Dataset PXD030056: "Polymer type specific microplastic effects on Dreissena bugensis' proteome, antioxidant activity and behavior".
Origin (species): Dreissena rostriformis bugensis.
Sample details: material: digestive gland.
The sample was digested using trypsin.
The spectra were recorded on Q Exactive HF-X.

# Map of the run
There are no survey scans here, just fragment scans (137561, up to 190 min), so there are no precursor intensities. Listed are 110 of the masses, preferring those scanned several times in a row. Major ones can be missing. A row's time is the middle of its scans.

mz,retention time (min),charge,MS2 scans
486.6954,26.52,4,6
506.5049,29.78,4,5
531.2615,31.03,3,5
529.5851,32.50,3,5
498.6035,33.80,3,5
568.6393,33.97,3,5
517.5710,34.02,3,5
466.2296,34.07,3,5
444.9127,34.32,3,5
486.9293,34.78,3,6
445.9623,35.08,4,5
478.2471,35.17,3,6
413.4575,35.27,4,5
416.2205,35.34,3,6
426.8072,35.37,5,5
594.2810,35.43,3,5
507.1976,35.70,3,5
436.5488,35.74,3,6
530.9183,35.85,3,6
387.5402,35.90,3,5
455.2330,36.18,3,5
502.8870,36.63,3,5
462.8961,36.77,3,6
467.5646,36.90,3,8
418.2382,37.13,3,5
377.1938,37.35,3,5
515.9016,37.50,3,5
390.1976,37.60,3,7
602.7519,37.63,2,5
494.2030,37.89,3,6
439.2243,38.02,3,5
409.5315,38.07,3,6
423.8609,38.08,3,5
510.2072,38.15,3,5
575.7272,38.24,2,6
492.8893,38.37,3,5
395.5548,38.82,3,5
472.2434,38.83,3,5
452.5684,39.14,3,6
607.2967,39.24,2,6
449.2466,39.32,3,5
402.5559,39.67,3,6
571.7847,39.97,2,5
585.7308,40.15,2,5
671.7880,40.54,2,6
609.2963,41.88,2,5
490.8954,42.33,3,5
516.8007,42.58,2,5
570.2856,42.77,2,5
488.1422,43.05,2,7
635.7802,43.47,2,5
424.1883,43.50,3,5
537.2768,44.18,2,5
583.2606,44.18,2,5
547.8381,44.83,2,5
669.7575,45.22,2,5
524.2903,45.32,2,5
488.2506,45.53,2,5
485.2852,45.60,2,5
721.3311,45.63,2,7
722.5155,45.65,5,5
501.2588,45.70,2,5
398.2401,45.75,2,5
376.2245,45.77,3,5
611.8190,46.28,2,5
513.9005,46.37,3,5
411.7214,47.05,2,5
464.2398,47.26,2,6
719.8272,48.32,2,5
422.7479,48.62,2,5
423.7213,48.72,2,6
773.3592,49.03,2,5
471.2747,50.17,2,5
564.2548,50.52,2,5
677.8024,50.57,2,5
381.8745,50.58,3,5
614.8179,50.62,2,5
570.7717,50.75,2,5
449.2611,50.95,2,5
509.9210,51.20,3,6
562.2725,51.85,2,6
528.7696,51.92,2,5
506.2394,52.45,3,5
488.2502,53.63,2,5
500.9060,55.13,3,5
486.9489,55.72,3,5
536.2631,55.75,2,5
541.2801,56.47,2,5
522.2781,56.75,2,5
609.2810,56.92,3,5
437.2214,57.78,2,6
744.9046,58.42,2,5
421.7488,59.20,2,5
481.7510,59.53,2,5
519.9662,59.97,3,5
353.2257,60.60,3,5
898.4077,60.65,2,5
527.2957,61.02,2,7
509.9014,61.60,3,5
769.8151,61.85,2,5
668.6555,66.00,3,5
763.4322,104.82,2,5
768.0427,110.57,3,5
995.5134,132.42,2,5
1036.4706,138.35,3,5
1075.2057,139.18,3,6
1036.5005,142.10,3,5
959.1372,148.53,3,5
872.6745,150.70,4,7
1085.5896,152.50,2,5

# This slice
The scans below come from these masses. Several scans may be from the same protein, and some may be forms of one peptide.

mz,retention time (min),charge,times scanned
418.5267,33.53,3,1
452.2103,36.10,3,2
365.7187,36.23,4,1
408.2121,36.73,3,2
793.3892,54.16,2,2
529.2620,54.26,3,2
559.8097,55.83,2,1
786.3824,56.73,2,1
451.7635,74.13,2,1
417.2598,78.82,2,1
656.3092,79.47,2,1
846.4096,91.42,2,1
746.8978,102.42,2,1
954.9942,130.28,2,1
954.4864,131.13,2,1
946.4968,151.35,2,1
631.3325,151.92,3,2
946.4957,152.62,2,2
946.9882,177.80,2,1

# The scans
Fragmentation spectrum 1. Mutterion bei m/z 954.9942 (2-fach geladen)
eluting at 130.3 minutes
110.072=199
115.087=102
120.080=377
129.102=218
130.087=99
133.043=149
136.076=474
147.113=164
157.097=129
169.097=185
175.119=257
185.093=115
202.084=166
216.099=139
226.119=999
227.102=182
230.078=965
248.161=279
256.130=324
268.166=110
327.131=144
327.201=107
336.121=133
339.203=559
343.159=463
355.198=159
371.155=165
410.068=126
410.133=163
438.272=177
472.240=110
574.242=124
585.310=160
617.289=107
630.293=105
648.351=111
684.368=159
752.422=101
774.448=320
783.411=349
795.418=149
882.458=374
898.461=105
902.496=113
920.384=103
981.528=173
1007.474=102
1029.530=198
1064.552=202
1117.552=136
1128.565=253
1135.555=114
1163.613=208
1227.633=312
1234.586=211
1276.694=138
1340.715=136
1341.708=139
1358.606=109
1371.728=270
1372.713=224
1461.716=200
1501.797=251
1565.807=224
Possible sequences:
1. NDIPQIVM[Oxidation]VSFEGTITK with an M+1 precursor (0.99)
Peak identities: {"b2": 230.078, "IPQ internal": 339.203, "b3": 343.159, "imm F": 120.080, "y8": 882.458, "y14++": 783.411, "y11": 1227.633, "y2": 248.161, "y10": 1128.565, "y1-H2O": 129.102, "PQIV internal": 438.272, "y9": 981.528, "a2": 202.084, "y1": 147.113, "PQIVM[Oxidation] internal": 585.310, "y7": 795.418, "y12 isotope": 1341.708, "y12": 1340.715, "y6": 648.351, "y1-NH3": 130.087}

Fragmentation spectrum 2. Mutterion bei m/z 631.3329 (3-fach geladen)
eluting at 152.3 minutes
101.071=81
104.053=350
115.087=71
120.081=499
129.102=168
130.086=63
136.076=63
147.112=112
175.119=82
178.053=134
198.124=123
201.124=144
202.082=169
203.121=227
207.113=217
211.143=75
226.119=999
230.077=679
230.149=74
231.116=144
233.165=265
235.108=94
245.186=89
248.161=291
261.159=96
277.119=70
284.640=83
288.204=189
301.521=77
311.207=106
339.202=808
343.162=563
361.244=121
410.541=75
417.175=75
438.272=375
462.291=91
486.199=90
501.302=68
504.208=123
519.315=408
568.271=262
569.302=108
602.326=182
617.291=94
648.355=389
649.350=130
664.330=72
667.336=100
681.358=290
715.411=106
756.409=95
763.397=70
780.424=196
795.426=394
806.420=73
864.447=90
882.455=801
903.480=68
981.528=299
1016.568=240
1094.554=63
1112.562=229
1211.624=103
Possible sequences:
1. NDIPQIVMVSFEGTITK (0.99)
Peak identities: {"PQ internal": 226.119, "IPQ internal": 339.202, "y8": 882.455, "b2": 230.077, "b3": 343.162, "imm F": 120.081, "y5": 519.315, "y7": 795.426, "y6": 648.355, "PQIV internal": 438.272, "imm M": 104.053, "y9": 981.528, "y2": 248.161, "b6": 681.358, "b5": 568.271, "y10": 1112.562, "VM-CO internal": 203.121, "SF-CO internal": 207.113, "b7": 780.424, "a2": 202.082, "y1-H2O": 129.102, "VM internal": 231.116, "PQ-CO internal": 198.124, "y3": 361.244, "y1": 147.112, "y11": 1211.624, "SF internal": 235.108, "y4": 462.291, "y8-H2O": 864.447, "imm Q": 101.071, "IP internal": 211.143, "y2-H2O": 230.149, "b6-NH3": 664.330, "FE internal": 277.119, "b7-NH3": 763.397, "y5-H2O": 501.302, "y10-H2O": 1094.554, "y1-NH3": 130.086}

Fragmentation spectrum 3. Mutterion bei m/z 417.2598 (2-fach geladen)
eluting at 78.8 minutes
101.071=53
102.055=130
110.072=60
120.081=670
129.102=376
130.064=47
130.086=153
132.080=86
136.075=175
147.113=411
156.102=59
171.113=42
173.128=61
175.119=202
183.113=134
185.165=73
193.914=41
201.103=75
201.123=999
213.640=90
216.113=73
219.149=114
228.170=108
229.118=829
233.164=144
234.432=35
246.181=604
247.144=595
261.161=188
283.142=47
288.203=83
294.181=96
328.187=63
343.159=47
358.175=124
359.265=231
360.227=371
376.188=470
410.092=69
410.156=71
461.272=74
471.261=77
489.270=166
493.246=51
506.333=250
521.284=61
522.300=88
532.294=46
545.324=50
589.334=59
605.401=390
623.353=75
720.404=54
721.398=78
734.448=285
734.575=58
Possible sequences:
1. VEVFVIK (0.70)
2. VEVFIVK (0.10)
The order of two neighbouring residues is in doubt.
Peak identities (best match): {"a2": 201.123, "b2": 229.118, "imm F": 120.081, "VF internal": 247.144, "EVF internal": 376.188, "y1": 147.113, "y5": 605.401, "y1-H2O": 129.102, "FVI internal": 360.227, "y6": 734.448, "y4": 506.333, "y3": 359.265, "y1-NH3": 130.086, "imm E": 102.055, "EVF-H2O internal": 358.175, "VF-CO internal": 219.149, "b3": 328.187}

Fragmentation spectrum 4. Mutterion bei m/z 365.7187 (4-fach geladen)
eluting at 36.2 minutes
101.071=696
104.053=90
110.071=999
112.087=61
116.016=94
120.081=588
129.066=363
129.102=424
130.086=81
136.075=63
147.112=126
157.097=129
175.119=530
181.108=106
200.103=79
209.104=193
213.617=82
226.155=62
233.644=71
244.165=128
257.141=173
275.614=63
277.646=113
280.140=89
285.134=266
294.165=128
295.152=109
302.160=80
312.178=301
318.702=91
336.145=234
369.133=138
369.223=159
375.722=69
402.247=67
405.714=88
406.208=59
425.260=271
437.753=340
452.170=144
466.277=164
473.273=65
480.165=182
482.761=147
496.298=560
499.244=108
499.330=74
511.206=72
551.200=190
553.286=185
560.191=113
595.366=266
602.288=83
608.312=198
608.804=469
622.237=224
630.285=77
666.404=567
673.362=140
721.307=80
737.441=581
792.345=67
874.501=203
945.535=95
Possible sequences: no peptide assigned

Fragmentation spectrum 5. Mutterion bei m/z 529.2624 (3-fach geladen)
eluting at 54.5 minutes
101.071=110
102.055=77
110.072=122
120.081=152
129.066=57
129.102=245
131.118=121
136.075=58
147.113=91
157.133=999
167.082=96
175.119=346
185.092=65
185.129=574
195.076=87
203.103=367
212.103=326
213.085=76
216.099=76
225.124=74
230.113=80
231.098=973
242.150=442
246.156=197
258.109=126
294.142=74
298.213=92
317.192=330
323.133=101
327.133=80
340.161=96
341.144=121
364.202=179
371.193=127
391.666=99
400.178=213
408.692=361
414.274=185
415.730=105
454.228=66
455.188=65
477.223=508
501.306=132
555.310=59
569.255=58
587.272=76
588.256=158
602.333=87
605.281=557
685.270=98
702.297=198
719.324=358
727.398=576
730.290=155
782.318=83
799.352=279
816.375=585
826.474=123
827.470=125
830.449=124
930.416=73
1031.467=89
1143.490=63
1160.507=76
Possible sequences:
1. AILQETNPNNC[Propionamide]AAR (0.75)
Peak identities: {"a2": 157.133, "ET internal": 231.098, "y7": 816.375, "b2": 185.129, "y5": 605.281, "LQ internal": 242.150, "ET-CO internal": 203.103, "y7++": 408.692, "y6": 719.324, "y1": 175.119, "y3": 317.192, "NP internal": 212.103, "y7-NH3": 799.352, "y7-NH3++": 400.178, "y6-NH3": 702.297, "y2": 246.156, "y5-NH3": 588.256, "LQE internal": 371.193, "QE internal": 258.109, "imm Q": 101.071, "b3": 298.213, "y9": 1031.467, "QE-CO internal": 230.113, "imm E": 102.055, "y10": 1160.507, "ET-H2O internal": 213.085, "TN internal": 216.099, "y8": 930.416, "y10-NH3": 1143.490, "b5": 555.310}

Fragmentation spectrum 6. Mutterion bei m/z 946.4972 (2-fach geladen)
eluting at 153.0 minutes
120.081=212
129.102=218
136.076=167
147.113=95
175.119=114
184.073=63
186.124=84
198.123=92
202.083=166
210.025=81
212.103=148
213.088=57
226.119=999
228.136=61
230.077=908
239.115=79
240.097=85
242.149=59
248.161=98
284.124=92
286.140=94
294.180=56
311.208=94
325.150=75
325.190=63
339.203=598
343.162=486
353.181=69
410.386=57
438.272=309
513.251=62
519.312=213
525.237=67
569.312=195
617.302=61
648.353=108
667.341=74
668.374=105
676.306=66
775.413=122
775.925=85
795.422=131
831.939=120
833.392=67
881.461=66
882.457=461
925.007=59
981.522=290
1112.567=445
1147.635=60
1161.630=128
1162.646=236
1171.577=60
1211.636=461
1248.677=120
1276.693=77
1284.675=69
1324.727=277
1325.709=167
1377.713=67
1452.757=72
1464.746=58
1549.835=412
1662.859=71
The same neutral mass as scan 2, in a different charge state. Shared peaks include that scan's y2, y5, y6, y7, y8, y9, y10 and y11.
Possible sequences:
1. NDIPQIVMVSFEGTITK (0.99)
Peak identities: {"PQ internal": 226.119, "b2": 230.077, "IPQ internal": 339.203, "b3": 343.162, "y8": 882.457, "y11": 1211.636, "y10": 1112.567, "y14": 1549.835, "PQIV internal": 438.272, "y9": 981.522, "y12": 1324.727, "y1-H2O": 129.102, "y5": 519.312, "imm F": 120.081, "PQIVM internal": 569.312, "a2": 202.083, "y7": 795.422, "y14++": 775.413, "y6": 648.353, "y2": 248.161, "y1": 147.113, "PQ-CO internal": 198.123, "b3-H2O": 325.150, "y13": 1452.757, "QI internal": 242.149}

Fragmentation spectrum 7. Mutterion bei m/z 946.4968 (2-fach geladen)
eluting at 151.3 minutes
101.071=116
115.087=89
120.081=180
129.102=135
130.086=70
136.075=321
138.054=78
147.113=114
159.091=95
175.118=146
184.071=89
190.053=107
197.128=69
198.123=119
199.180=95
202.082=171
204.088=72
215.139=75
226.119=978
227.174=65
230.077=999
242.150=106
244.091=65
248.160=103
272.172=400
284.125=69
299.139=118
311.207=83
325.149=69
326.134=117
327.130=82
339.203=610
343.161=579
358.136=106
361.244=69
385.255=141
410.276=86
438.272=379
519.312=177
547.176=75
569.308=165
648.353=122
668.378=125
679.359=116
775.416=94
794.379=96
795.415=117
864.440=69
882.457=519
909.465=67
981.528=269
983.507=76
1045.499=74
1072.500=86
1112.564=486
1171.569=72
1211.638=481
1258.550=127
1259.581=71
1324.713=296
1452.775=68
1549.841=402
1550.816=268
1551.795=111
The same precursor as scan 6, but 2 min earlier. Recurring here: that scan's y8, y9, y10, y11, y12, y13, y14 and y14++.
Possible sequences:
1. NDIPQIVMVSFEGTITK (0.99)
Peak identities: {"b2": 230.077, "PQ internal": 226.119, "IPQ internal": 339.203, "b3": 343.161, "y8": 882.457, "y10": 1112.564, "y11": 1211.638, "y14": 1549.841, "PQIV internal": 438.272, "y12": 1324.713, "y9": 981.528, "imm F": 120.081, "y5": 519.312, "a2": 202.082, "PQIVM internal": 569.308, "y1-H2O": 129.102, "PQIVMV internal": 668.378, "y6": 648.353, "PQ-CO internal": 198.123, "y7": 795.415, "b3-NH3": 326.134, "imm Q": 101.071, "y1": 147.113, "QI internal": 242.150, "y2": 248.160, "y14++": 775.416, "TI internal": 215.139, "y1-NH3": 130.086, "b3-H2O": 325.149, "y8-H2O": 864.440, "TI-H2O internal": 197.128, "y3": 361.244, "y13": 1452.775}

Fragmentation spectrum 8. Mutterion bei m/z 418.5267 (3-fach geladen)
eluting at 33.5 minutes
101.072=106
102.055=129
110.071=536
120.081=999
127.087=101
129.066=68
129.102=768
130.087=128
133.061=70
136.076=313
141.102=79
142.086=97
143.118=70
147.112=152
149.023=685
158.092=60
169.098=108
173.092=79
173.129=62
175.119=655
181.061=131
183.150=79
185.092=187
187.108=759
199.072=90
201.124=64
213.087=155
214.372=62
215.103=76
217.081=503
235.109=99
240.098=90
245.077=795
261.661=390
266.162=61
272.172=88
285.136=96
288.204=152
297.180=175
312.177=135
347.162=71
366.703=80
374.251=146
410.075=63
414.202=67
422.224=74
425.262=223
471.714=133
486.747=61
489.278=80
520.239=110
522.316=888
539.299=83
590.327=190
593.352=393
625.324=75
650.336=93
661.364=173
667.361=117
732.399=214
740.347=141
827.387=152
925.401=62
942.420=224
Possible sequences:
1. DVPDC[Carbamidomethyl]QNHIR (0.99)
Peak identities: {"a2": 187.108, "y1": 175.119, "imm H": 110.071, "y7": 942.420, "y3": 425.262, "y2": 288.204, "y6": 827.387, "y7++": 471.714, "y5": 667.361, "y8++": 520.239, "imm Q": 101.072, "y5-NH3": 650.336, "y4": 539.299, "b2": 215.103, "y8+++": 347.162, "y6++": 414.202, "y7-NH3": 925.401, "y1-NH3": 158.092}

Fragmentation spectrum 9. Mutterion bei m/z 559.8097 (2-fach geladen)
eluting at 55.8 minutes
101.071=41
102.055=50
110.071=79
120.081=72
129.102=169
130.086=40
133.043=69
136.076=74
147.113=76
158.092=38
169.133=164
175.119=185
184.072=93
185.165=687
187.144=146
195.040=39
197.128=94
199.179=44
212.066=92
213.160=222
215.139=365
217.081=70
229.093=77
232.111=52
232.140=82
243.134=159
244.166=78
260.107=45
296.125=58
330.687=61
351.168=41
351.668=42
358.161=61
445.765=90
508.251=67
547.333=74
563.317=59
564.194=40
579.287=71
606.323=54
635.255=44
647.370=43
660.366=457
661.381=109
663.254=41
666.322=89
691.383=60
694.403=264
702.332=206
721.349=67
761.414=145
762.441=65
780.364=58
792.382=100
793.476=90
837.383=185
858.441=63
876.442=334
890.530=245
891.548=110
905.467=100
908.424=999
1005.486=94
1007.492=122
Possible sequences:
1. NNPVFFRPK (0.99)
Peak identities: {"y5": 694.403, "y7": 890.530, "b6-NH3": 702.332, "y1-H2O": 129.102, "b2-NH3": 212.066, "y6": 793.476, "y7++": 445.765, "y2": 244.166, "b2": 229.093, "y1": 147.113, "y4": 547.333, "imm F": 120.081, "y1-NH3": 130.086}
Likely also present: LVAGNSAFEGR, charge 2, m/z 560.79; its peaks: y1 175.119, b2 213.160, y2 232.140, y4 508.251, y5 579.287, y6 666.322, y7 780.364, y8 837.383, y9 908.424, y10 1007.492

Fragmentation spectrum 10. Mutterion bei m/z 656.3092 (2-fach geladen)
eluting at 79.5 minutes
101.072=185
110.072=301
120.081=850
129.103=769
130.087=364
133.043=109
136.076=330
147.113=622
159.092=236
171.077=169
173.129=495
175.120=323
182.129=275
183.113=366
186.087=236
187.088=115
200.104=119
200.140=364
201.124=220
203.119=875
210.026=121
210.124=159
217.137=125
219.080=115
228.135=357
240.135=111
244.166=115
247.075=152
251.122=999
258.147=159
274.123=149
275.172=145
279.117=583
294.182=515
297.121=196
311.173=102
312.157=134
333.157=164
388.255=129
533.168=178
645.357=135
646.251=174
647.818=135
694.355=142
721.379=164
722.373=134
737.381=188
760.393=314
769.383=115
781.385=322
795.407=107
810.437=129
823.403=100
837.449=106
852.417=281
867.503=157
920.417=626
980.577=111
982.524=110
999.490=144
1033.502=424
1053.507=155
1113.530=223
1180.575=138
Possible sequences:
1. FMIC[Carbamidomethyl]DEQLQK (0.99)
Peak identities: {"a2": 251.122, "imm F": 120.081, "y1-H2O": 129.103, "y7": 920.417, "y1": 147.113, "b2": 279.117, "y8": 1033.502, "y1-NH3": 130.087, "y6": 760.393, "imm Q": 101.072, "C[Carbamidomethyl]DEQ internal": 533.168, "y2-NH3": 258.147, "y2": 275.172, "y5": 645.357, "y3": 388.255, "imm C(cam)": 133.043}

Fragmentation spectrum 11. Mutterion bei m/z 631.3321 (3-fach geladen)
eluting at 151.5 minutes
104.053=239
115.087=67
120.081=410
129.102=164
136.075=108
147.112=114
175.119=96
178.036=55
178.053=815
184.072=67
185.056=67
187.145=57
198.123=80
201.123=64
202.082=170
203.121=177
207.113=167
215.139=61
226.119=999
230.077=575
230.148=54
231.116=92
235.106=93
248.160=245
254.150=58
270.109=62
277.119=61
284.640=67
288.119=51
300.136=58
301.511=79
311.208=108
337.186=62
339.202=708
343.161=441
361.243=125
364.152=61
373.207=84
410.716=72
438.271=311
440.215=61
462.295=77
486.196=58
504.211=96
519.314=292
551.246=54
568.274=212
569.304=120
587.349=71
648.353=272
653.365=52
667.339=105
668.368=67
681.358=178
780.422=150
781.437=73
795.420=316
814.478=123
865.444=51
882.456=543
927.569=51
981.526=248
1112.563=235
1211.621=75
The same precursor as scan 2. Recurring here: that scan's y4, y5, y6, y7, y8, y9, y10 and y11.
Possible sequences:
1. NDIPQIVMVSFEGTITK (0.99)
Peak identities: {"PQ internal": 226.119, "IPQ internal": 339.202, "b2": 230.077, "y8": 882.456, "b3": 343.161, "imm F": 120.081, "y7": 795.420, "PQIV internal": 438.271, "y5": 519.314, "y6": 648.353, "y9": 981.526, "y2": 248.160, "imm M": 104.053, "y10": 1112.563, "b5": 568.274, "b6": 681.358, "VM-CO internal": 203.121, "a2": 202.082, "SF-CO internal": 207.113, "y1-H2O": 129.102, "b7": 780.422, "y3": 361.243, "y1": 147.112, "SF internal": 235.106, "VM internal": 231.116, "GTIT internal": 373.207, "PQ-CO internal": 198.123, "y4": 462.295, "y11": 1211.621, "EGT-H2O internal": 270.109, "FE internal": 277.119, "b4": 440.215, "TI internal": 215.139, "SFE internal": 364.152, "TI-CO internal": 187.145, "y2-H2O": 230.148, "b5-NH3": 551.246, "a6": 653.365, "EGT internal": 288.119}

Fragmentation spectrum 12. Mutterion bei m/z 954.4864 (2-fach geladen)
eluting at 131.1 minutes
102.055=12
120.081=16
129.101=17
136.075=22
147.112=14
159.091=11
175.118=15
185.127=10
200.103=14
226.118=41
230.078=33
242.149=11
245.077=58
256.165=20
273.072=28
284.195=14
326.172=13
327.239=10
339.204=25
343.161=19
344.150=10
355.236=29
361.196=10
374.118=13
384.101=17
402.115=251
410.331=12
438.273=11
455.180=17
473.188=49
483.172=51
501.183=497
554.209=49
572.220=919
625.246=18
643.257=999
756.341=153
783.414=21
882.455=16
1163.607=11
Compared with scan 6, this peptide measures about 15.98 Da heavier. Shared peaks include scan 6's b2, b3, y1 and y8. Moved by the same mass, divided by the ion's charge: that scan's y14++ to 783.414.
Possible sequences:
1. NDIPQIVM[Oxidation]VSFEGTITK (0.55)
Peak identities: {"b2": 230.078, "y14++": 783.414, "b3": 343.161, "y1-H2O": 129.101, "y8": 882.455, "imm F": 120.081, "y1": 147.112, "imm E": 102.055}

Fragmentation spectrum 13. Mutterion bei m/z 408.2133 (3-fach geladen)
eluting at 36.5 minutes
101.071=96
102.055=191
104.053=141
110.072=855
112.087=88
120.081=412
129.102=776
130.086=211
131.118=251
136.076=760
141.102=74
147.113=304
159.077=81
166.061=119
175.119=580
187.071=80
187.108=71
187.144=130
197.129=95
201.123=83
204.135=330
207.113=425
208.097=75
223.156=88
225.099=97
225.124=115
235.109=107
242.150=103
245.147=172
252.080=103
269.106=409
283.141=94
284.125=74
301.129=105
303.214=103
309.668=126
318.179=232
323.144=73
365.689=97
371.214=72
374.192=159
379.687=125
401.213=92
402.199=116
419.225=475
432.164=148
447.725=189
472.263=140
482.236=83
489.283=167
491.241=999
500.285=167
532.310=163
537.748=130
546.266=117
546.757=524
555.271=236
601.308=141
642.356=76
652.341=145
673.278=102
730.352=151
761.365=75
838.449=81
Possible sequences:
1. LQSFEETGRR (0.90)
Peak identities: {"y8++": 491.241, "y1": 175.119, "y9-NH3++": 546.757, "imm F": 120.081, "y9++": 555.271, "imm E": 102.055, "y7++": 447.725, "y4++": 245.147, "y4": 489.283, "y6++": 374.192, "y6-NH3": 730.352, "y5-NH3": 601.308, "y4-NH3": 472.263, "y5++": 309.668, "y9-H2O++": 546.266, "b2-NH3": 225.124, "b2": 242.150, "imm Q": 101.071, "imm R-NH3": 112.087, "y8-H2O++": 482.236, "y3-NH3": 371.214}

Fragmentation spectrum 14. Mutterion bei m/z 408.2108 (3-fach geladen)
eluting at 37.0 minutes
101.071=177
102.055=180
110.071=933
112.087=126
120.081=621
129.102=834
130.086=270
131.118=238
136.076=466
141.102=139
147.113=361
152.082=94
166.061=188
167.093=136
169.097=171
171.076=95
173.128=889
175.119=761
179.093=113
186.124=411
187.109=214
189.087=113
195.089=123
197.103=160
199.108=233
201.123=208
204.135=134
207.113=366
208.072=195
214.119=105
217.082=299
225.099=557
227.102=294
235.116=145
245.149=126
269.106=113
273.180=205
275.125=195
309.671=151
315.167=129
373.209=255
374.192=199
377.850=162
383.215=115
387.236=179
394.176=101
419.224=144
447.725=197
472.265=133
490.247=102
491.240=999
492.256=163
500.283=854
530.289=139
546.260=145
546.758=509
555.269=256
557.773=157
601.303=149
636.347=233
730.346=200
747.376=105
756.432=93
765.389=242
The same precursor as scan 13. Shared peaks include scan 13's y1, y4++, y5++, y6++, y7++, y8++ and y9++.
Possible sequences:
1. LQSFEETGRR (0.99)
Peak identities: {"y8++": 491.240, "y1": 175.119, "imm F": 120.081, "y9-NH3++": 546.758, "y9++": 555.269, "y6-NH3": 730.346, "y6++": 374.192, "y7++": 447.725, "imm E": 102.055, "imm Q": 101.071, "y5++": 309.671, "y5-NH3": 601.303, "y9-H2O++": 546.260, "y4-NH3": 472.265, "imm R-NH3": 112.087, "y4++": 245.149, "y6": 747.376}

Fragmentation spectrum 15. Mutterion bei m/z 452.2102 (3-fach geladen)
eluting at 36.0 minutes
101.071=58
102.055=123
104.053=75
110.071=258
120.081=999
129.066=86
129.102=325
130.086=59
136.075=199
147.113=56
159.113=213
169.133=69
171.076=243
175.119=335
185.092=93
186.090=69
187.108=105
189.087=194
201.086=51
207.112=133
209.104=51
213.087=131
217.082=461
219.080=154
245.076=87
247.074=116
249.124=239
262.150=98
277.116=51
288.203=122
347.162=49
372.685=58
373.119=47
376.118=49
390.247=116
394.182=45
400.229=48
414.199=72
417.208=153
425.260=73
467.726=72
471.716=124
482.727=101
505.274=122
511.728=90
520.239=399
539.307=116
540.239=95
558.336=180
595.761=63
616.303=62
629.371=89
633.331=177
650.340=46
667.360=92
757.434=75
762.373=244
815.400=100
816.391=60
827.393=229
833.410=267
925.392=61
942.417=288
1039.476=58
Compared with scan 8, this peptide measures about 101.05 Da heavier. Shared peaks include scan 8's y4, y5, y6, y6++, y7, y7++, y8++ and y8+++.
Possible sequences:
1. TDVPDC[Carbamidomethyl]QNHIR (0.99)
Peak identities: {"b2": 217.082, "y8++": 520.239, "y1": 175.119, "y7": 942.417, "imm H": 110.071, "y6": 827.393, "a2": 189.087, "y7++": 471.716, "y2": 288.203, "y4": 539.307, "y5": 667.360, "y8-NH3++": 511.728, "y3": 425.260, "y6++": 414.199, "y7-NH3": 925.392, "y8": 1039.476, "imm Q": 101.071, "y8+++": 347.162, "PDC[Carbamidomethyl] internal": 373.119, "y5-NH3": 650.340}
Likely also present: FEDMAEQDKSR, charge 3, m/z 452.53; its peaks: y2 262.150, b2 277.116, y3 390.247, y4 505.274, y5 633.331, y6 762.373, y7 833.410

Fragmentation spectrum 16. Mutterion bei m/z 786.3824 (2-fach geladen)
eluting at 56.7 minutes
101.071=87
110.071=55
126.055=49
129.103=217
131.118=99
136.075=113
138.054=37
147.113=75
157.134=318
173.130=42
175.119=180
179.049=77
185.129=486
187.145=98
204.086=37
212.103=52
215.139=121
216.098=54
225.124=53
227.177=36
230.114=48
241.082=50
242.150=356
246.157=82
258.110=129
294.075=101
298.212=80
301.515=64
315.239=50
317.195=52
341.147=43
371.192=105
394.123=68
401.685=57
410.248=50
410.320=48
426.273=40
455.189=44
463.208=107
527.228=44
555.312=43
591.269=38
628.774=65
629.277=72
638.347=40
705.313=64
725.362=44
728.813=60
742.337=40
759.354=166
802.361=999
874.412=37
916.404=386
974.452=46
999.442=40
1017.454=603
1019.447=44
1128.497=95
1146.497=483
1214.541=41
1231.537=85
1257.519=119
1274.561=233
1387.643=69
Possible sequences:
1. AILQETNPNNC[Carbamidomethyl]AAR (0.99)
Peak identities: {"y7": 802.361, "y9": 1017.454, "b2": 185.129, "y10": 1146.497, "y8": 916.404, "LQ internal": 242.150, "a2": 157.134, "y11": 1274.561, "y1": 175.119, "QE internal": 258.110, "y11-NH3": 1257.519, "LQE internal": 371.192, "y10-H2O": 1128.497, "imm Q": 101.071, "y2": 246.157, "b3": 298.212, "y11-NH3++": 629.277, "y12": 1387.643, "y11-H2O++": 628.774, "y6": 705.313, "y7++": 401.685, "TN internal": 216.098, "y3": 317.195, "NP internal": 212.103, "QE-CO internal": 230.114, "b5": 555.312, "b4": 426.273, "y9-H2O": 999.442, "b6-H2O": 638.347, "y5": 591.269, "IL internal": 227.177}

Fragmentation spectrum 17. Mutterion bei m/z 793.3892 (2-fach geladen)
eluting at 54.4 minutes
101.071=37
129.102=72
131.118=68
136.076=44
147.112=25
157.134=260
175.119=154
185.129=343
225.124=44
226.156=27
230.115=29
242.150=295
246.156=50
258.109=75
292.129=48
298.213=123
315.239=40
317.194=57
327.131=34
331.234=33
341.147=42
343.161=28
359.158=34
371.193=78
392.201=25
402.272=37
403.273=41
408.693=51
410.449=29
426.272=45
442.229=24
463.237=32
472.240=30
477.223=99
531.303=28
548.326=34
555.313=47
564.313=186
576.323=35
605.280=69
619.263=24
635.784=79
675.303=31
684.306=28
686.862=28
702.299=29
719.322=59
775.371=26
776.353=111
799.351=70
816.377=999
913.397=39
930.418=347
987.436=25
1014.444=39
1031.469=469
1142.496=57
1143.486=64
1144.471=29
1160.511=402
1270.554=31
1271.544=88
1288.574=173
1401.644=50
Compared with scan 16, the neutral mass is about 14.01 Da heavier. Recurring here: that scan's b2, b3, b4, b5, y1, y2 and y3. Moved by the same mass, divided by the ion's charge: scan 16's y5 to 605.280, y6 to 719.322, y7 to 816.377, y7++ to 408.693, y8 to 930.418.
Possible sequences:
1. AILQETNPNNC[Propionamide]AAR (0.75)
Peak identities: {"y7": 816.377, "y9": 1031.469, "y10": 1160.511, "y8": 930.418, "b2": 185.129, "LQ internal": 242.150, "a2": 157.134, "y11": 1288.574, "y1": 175.119, "b3": 298.213, "y11-NH3": 1271.544, "y11-H2O++": 635.784, "LQE internal": 371.193, "QE internal": 258.109, "y7-NH3": 799.351, "y5": 605.280, "y10-NH3": 1143.486, "y6": 719.322, "y3": 317.194, "y10-H2O": 1142.496, "y7++": 408.693, "y2": 246.156, "y12": 1401.644, "b5": 555.313, "b4": 426.272, "QET-H2O internal": 341.147, "y8-NH3": 913.397, "y9-NH3": 1014.444, "imm Q": 101.071, "QET internal": 359.158, "y11-H2O": 1270.554, "LQET internal": 472.240, "y6-NH3": 702.299, "QE-CO internal": 230.115}

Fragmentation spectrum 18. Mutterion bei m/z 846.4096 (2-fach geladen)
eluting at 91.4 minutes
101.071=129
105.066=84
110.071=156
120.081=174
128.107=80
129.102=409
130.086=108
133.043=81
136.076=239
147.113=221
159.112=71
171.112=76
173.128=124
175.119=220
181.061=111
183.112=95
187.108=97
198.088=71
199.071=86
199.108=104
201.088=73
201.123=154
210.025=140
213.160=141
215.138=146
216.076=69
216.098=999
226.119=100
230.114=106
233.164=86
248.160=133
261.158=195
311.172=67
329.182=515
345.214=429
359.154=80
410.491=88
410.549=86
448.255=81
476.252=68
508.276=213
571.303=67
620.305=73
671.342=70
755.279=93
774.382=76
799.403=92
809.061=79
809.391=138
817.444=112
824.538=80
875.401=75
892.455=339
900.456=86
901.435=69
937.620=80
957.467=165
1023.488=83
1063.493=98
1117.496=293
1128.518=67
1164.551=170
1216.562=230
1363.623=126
Possible sequences: no reliable match

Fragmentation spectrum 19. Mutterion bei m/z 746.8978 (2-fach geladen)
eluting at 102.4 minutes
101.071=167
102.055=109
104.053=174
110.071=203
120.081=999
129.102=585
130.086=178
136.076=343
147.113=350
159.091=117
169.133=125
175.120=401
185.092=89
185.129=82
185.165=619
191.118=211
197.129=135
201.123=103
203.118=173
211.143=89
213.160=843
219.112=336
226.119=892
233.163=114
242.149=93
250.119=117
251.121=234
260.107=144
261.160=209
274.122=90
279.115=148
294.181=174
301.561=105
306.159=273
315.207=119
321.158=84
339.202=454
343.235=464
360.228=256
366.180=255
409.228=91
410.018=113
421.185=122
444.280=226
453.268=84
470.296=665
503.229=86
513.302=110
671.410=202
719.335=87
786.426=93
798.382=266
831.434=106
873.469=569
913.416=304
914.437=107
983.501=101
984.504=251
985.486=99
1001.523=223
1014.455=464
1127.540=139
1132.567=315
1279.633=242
Possible sequences: not identified

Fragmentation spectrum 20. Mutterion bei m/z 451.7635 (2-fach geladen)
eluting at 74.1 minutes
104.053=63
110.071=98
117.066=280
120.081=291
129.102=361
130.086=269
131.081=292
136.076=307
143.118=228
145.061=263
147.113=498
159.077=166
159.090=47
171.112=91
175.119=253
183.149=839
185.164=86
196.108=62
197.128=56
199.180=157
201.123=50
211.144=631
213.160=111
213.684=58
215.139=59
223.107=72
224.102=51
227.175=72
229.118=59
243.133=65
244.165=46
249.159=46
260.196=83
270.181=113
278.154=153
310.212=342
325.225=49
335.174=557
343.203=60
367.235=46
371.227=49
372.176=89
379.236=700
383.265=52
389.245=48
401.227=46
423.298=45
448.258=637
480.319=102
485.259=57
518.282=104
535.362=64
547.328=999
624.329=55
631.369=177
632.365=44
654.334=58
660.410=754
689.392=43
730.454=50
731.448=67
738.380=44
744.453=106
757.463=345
Possible sequences:
1. SALLEEIK (0.95)
Peak identities: {"y1": 147.113, "y1-H2O": 129.102, "a2": 131.081, "y1-NH3": 130.086, "y5": 631.369, "b2": 159.077, "y6": 744.453, "y4": 518.282, "y2": 260.196, "y3-H2O": 371.227, "y3": 389.245, "b4-H2O": 367.235, "a3": 244.165}
Likely also present: GSPLVIGMK, charge 2, m/z 451.26; its peaks: b2 145.061, y2 278.154, y3 335.174, y4 448.258, y5 547.328, y6 660.410, y7 757.463

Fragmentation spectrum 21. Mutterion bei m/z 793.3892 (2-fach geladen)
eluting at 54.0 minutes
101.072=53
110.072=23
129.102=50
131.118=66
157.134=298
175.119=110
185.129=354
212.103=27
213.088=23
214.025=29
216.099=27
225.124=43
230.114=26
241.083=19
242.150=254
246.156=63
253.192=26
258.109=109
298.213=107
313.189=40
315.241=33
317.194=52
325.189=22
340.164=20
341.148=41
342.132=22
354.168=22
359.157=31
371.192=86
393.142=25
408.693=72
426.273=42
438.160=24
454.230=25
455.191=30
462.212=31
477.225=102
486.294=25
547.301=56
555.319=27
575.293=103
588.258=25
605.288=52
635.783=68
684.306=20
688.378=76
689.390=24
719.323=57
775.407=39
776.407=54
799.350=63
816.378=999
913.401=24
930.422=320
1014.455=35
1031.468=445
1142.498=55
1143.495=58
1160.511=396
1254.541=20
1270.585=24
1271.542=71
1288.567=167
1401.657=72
Against scan 16, the neutral mass is about 14.01 Da heavier. The peaks in common include scan 16's b2, b3, b4, b5, y1, y2 and y3. Shifted by that mass, divided by the ion's charge: that scan's y5 to 605.288, y6 to 719.323, y7 to 816.378, y7++ to 408.693, y8 to 930.422.
Possible sequences:
1. AILQETNPNNC[Propionamide]AAR (0.75)
Peak identities: {"y7": 816.378, "y9": 1031.468, "y10": 1160.511, "b2": 185.129, "y8": 930.422, "a2": 157.134, "LQ internal": 242.150, "y11": 1288.567, "y1": 175.119, "QE internal": 258.109, "b3": 298.213, "LQE internal": 371.192, "y7++": 408.693, "y12": 1401.657, "y11-NH3": 1271.542, "y11-H2O++": 635.783, "y7-NH3": 799.350, "y2": 246.156, "y10-NH3": 1143.495, "y6": 719.323, "y10-H2O": 1142.498, "imm Q": 101.072, "y5": 605.288, "y3": 317.194, "b4": 426.273, "QET-H2O internal": 341.148, "QET internal": 359.157, "TN internal": 216.099, "b5": 555.319, "NP internal": 212.103, "QE-CO internal": 230.114, "y5-NH3": 588.258, "y8-NH3": 913.401}

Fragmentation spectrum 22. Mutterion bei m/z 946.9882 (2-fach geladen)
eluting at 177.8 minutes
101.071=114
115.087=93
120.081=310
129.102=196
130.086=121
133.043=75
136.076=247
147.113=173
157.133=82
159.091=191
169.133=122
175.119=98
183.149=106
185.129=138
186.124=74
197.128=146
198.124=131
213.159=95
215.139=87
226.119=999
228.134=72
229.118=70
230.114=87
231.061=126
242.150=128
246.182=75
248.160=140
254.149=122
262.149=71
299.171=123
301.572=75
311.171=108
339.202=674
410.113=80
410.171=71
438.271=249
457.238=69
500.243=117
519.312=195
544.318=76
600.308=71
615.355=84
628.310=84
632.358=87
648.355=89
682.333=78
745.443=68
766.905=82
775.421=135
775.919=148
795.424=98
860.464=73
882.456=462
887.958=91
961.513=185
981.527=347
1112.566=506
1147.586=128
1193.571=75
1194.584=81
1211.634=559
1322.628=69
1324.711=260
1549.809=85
Relative to scan 6, the neutral mass is about 0.98 Da heavier. Shared peaks include scan 6's y6, y7, y8, y9, y10, y11, y12 and y14++. Moved by the same mass: that scan's b2 to 231.061.
Possible sequences:
1. N[Deamidated]DIPQIVMVSFEGTITK (0.98)
Peak identities: {"IPQ internal": 339.202, "y11": 1211.634, "y10": 1112.566, "y8": 882.456, "y9": 981.527, "imm F": 120.081, "y12": 1324.711, "PQIV internal": 438.271, "y1-H2O": 129.102, "y5": 519.312, "y1": 147.113, "y14++ isotope": 775.919, "y2": 248.160, "y14++": 775.421, "b2": 231.061, "y1-NH3": 130.086, "imm Q": 101.071, "y7": 795.424, "y6": 648.355, "y14-NH3++": 766.905, "b6": 682.333}

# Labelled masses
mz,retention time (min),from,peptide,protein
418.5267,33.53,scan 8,DVPDC[Carbamidomethyl]QNHIR,Sema domain-containing protein (A0A9D4QSU3)
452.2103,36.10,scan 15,TDVPDC[Carbamidomethyl]QNHIR,Sema domain-containing protein (A0A9D4QSU3)
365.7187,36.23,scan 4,unknown,-
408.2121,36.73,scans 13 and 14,LQSFEETGRR,Upstream activation factor subunit spp27 (A0A9D4F0V5)
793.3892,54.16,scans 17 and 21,AILQETNPNNC[Propionamide]AAR (uncertain),"Uncharacterized protein (A0A9D3YL79), if the peptide is right"
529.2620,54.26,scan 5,AILQETNPNNC[Propionamide]AAR (uncertain),"Uncharacterized protein (A0A9D3YL79), if the peptide is right"
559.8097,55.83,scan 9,NNPVFFRPK,Sema domain-containing protein (A0A9D4QSU3)
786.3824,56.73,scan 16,AILQETNPNNC[Carbamidomethyl]AAR,Uncharacterized protein (A0A9D3YL79)
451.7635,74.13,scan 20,SALLEEIK,Wiskott-Aldrich syndrome protein family member (A0A9D4HNB3)
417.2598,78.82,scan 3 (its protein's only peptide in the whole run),VEVFVIK (uncertain),"Integrase catalytic domain-containing protein (A0A9D4CB16), if the peptide is right (rests on one peptide)"
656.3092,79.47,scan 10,FMIC[Carbamidomethyl]DEQLQK,Upstream activation factor subunit spp27 (A0A9D4F0V5)
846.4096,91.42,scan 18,unknown,-
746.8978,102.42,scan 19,unknown,-
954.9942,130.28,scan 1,NDIPQIVM[Oxidation]VSFEGTITK with an M+1 precursor,Uncharacterized protein (A0A9D3YL79)
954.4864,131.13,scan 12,NDIPQIVM[Oxidation]VSFEGTITK (uncertain),"Uncharacterized protein (A0A9D3YL79), if the peptide is right"
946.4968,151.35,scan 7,NDIPQIVMVSFEGTITK,Uncharacterized protein (A0A9D3YL79)
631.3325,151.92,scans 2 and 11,NDIPQIVMVSFEGTITK,Uncharacterized protein (A0A9D3YL79)
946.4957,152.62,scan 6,NDIPQIVMVSFEGTITK,Uncharacterized protein (A0A9D3YL79)
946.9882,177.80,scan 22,N[Deamidated]DIPQIVMVSFEGTITK,Uncharacterized protein (A0A9D3YL79)

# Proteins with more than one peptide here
- Scans 1, 2, 6, 7, 11, 16 and 22: 2 peptides of Uncharacterized protein (DPMN_075520, A0A9D3YL79, Dreissena polymorpha). These scans cover residues 40-56 and 64-77 of its 152 residues. Scans 5, 12, 17 and 21 may belong here too.
- Scans 8, 9 and 15: 3 peptides of Sema domain-containing protein (DPMN_115823, A0A9D4QSU3, Dreissena polymorpha). These scans cover residues 163-173 and 261-269 of its 292 residues.
- Scans 10, 13 and 14: 2 peptides of Upstream activation factor subunit spp27 (DPMN_167476, A0A9D4F0V5, Dreissena polymorpha). These scans cover residues 153-162 and 231-240 of its 286 residues.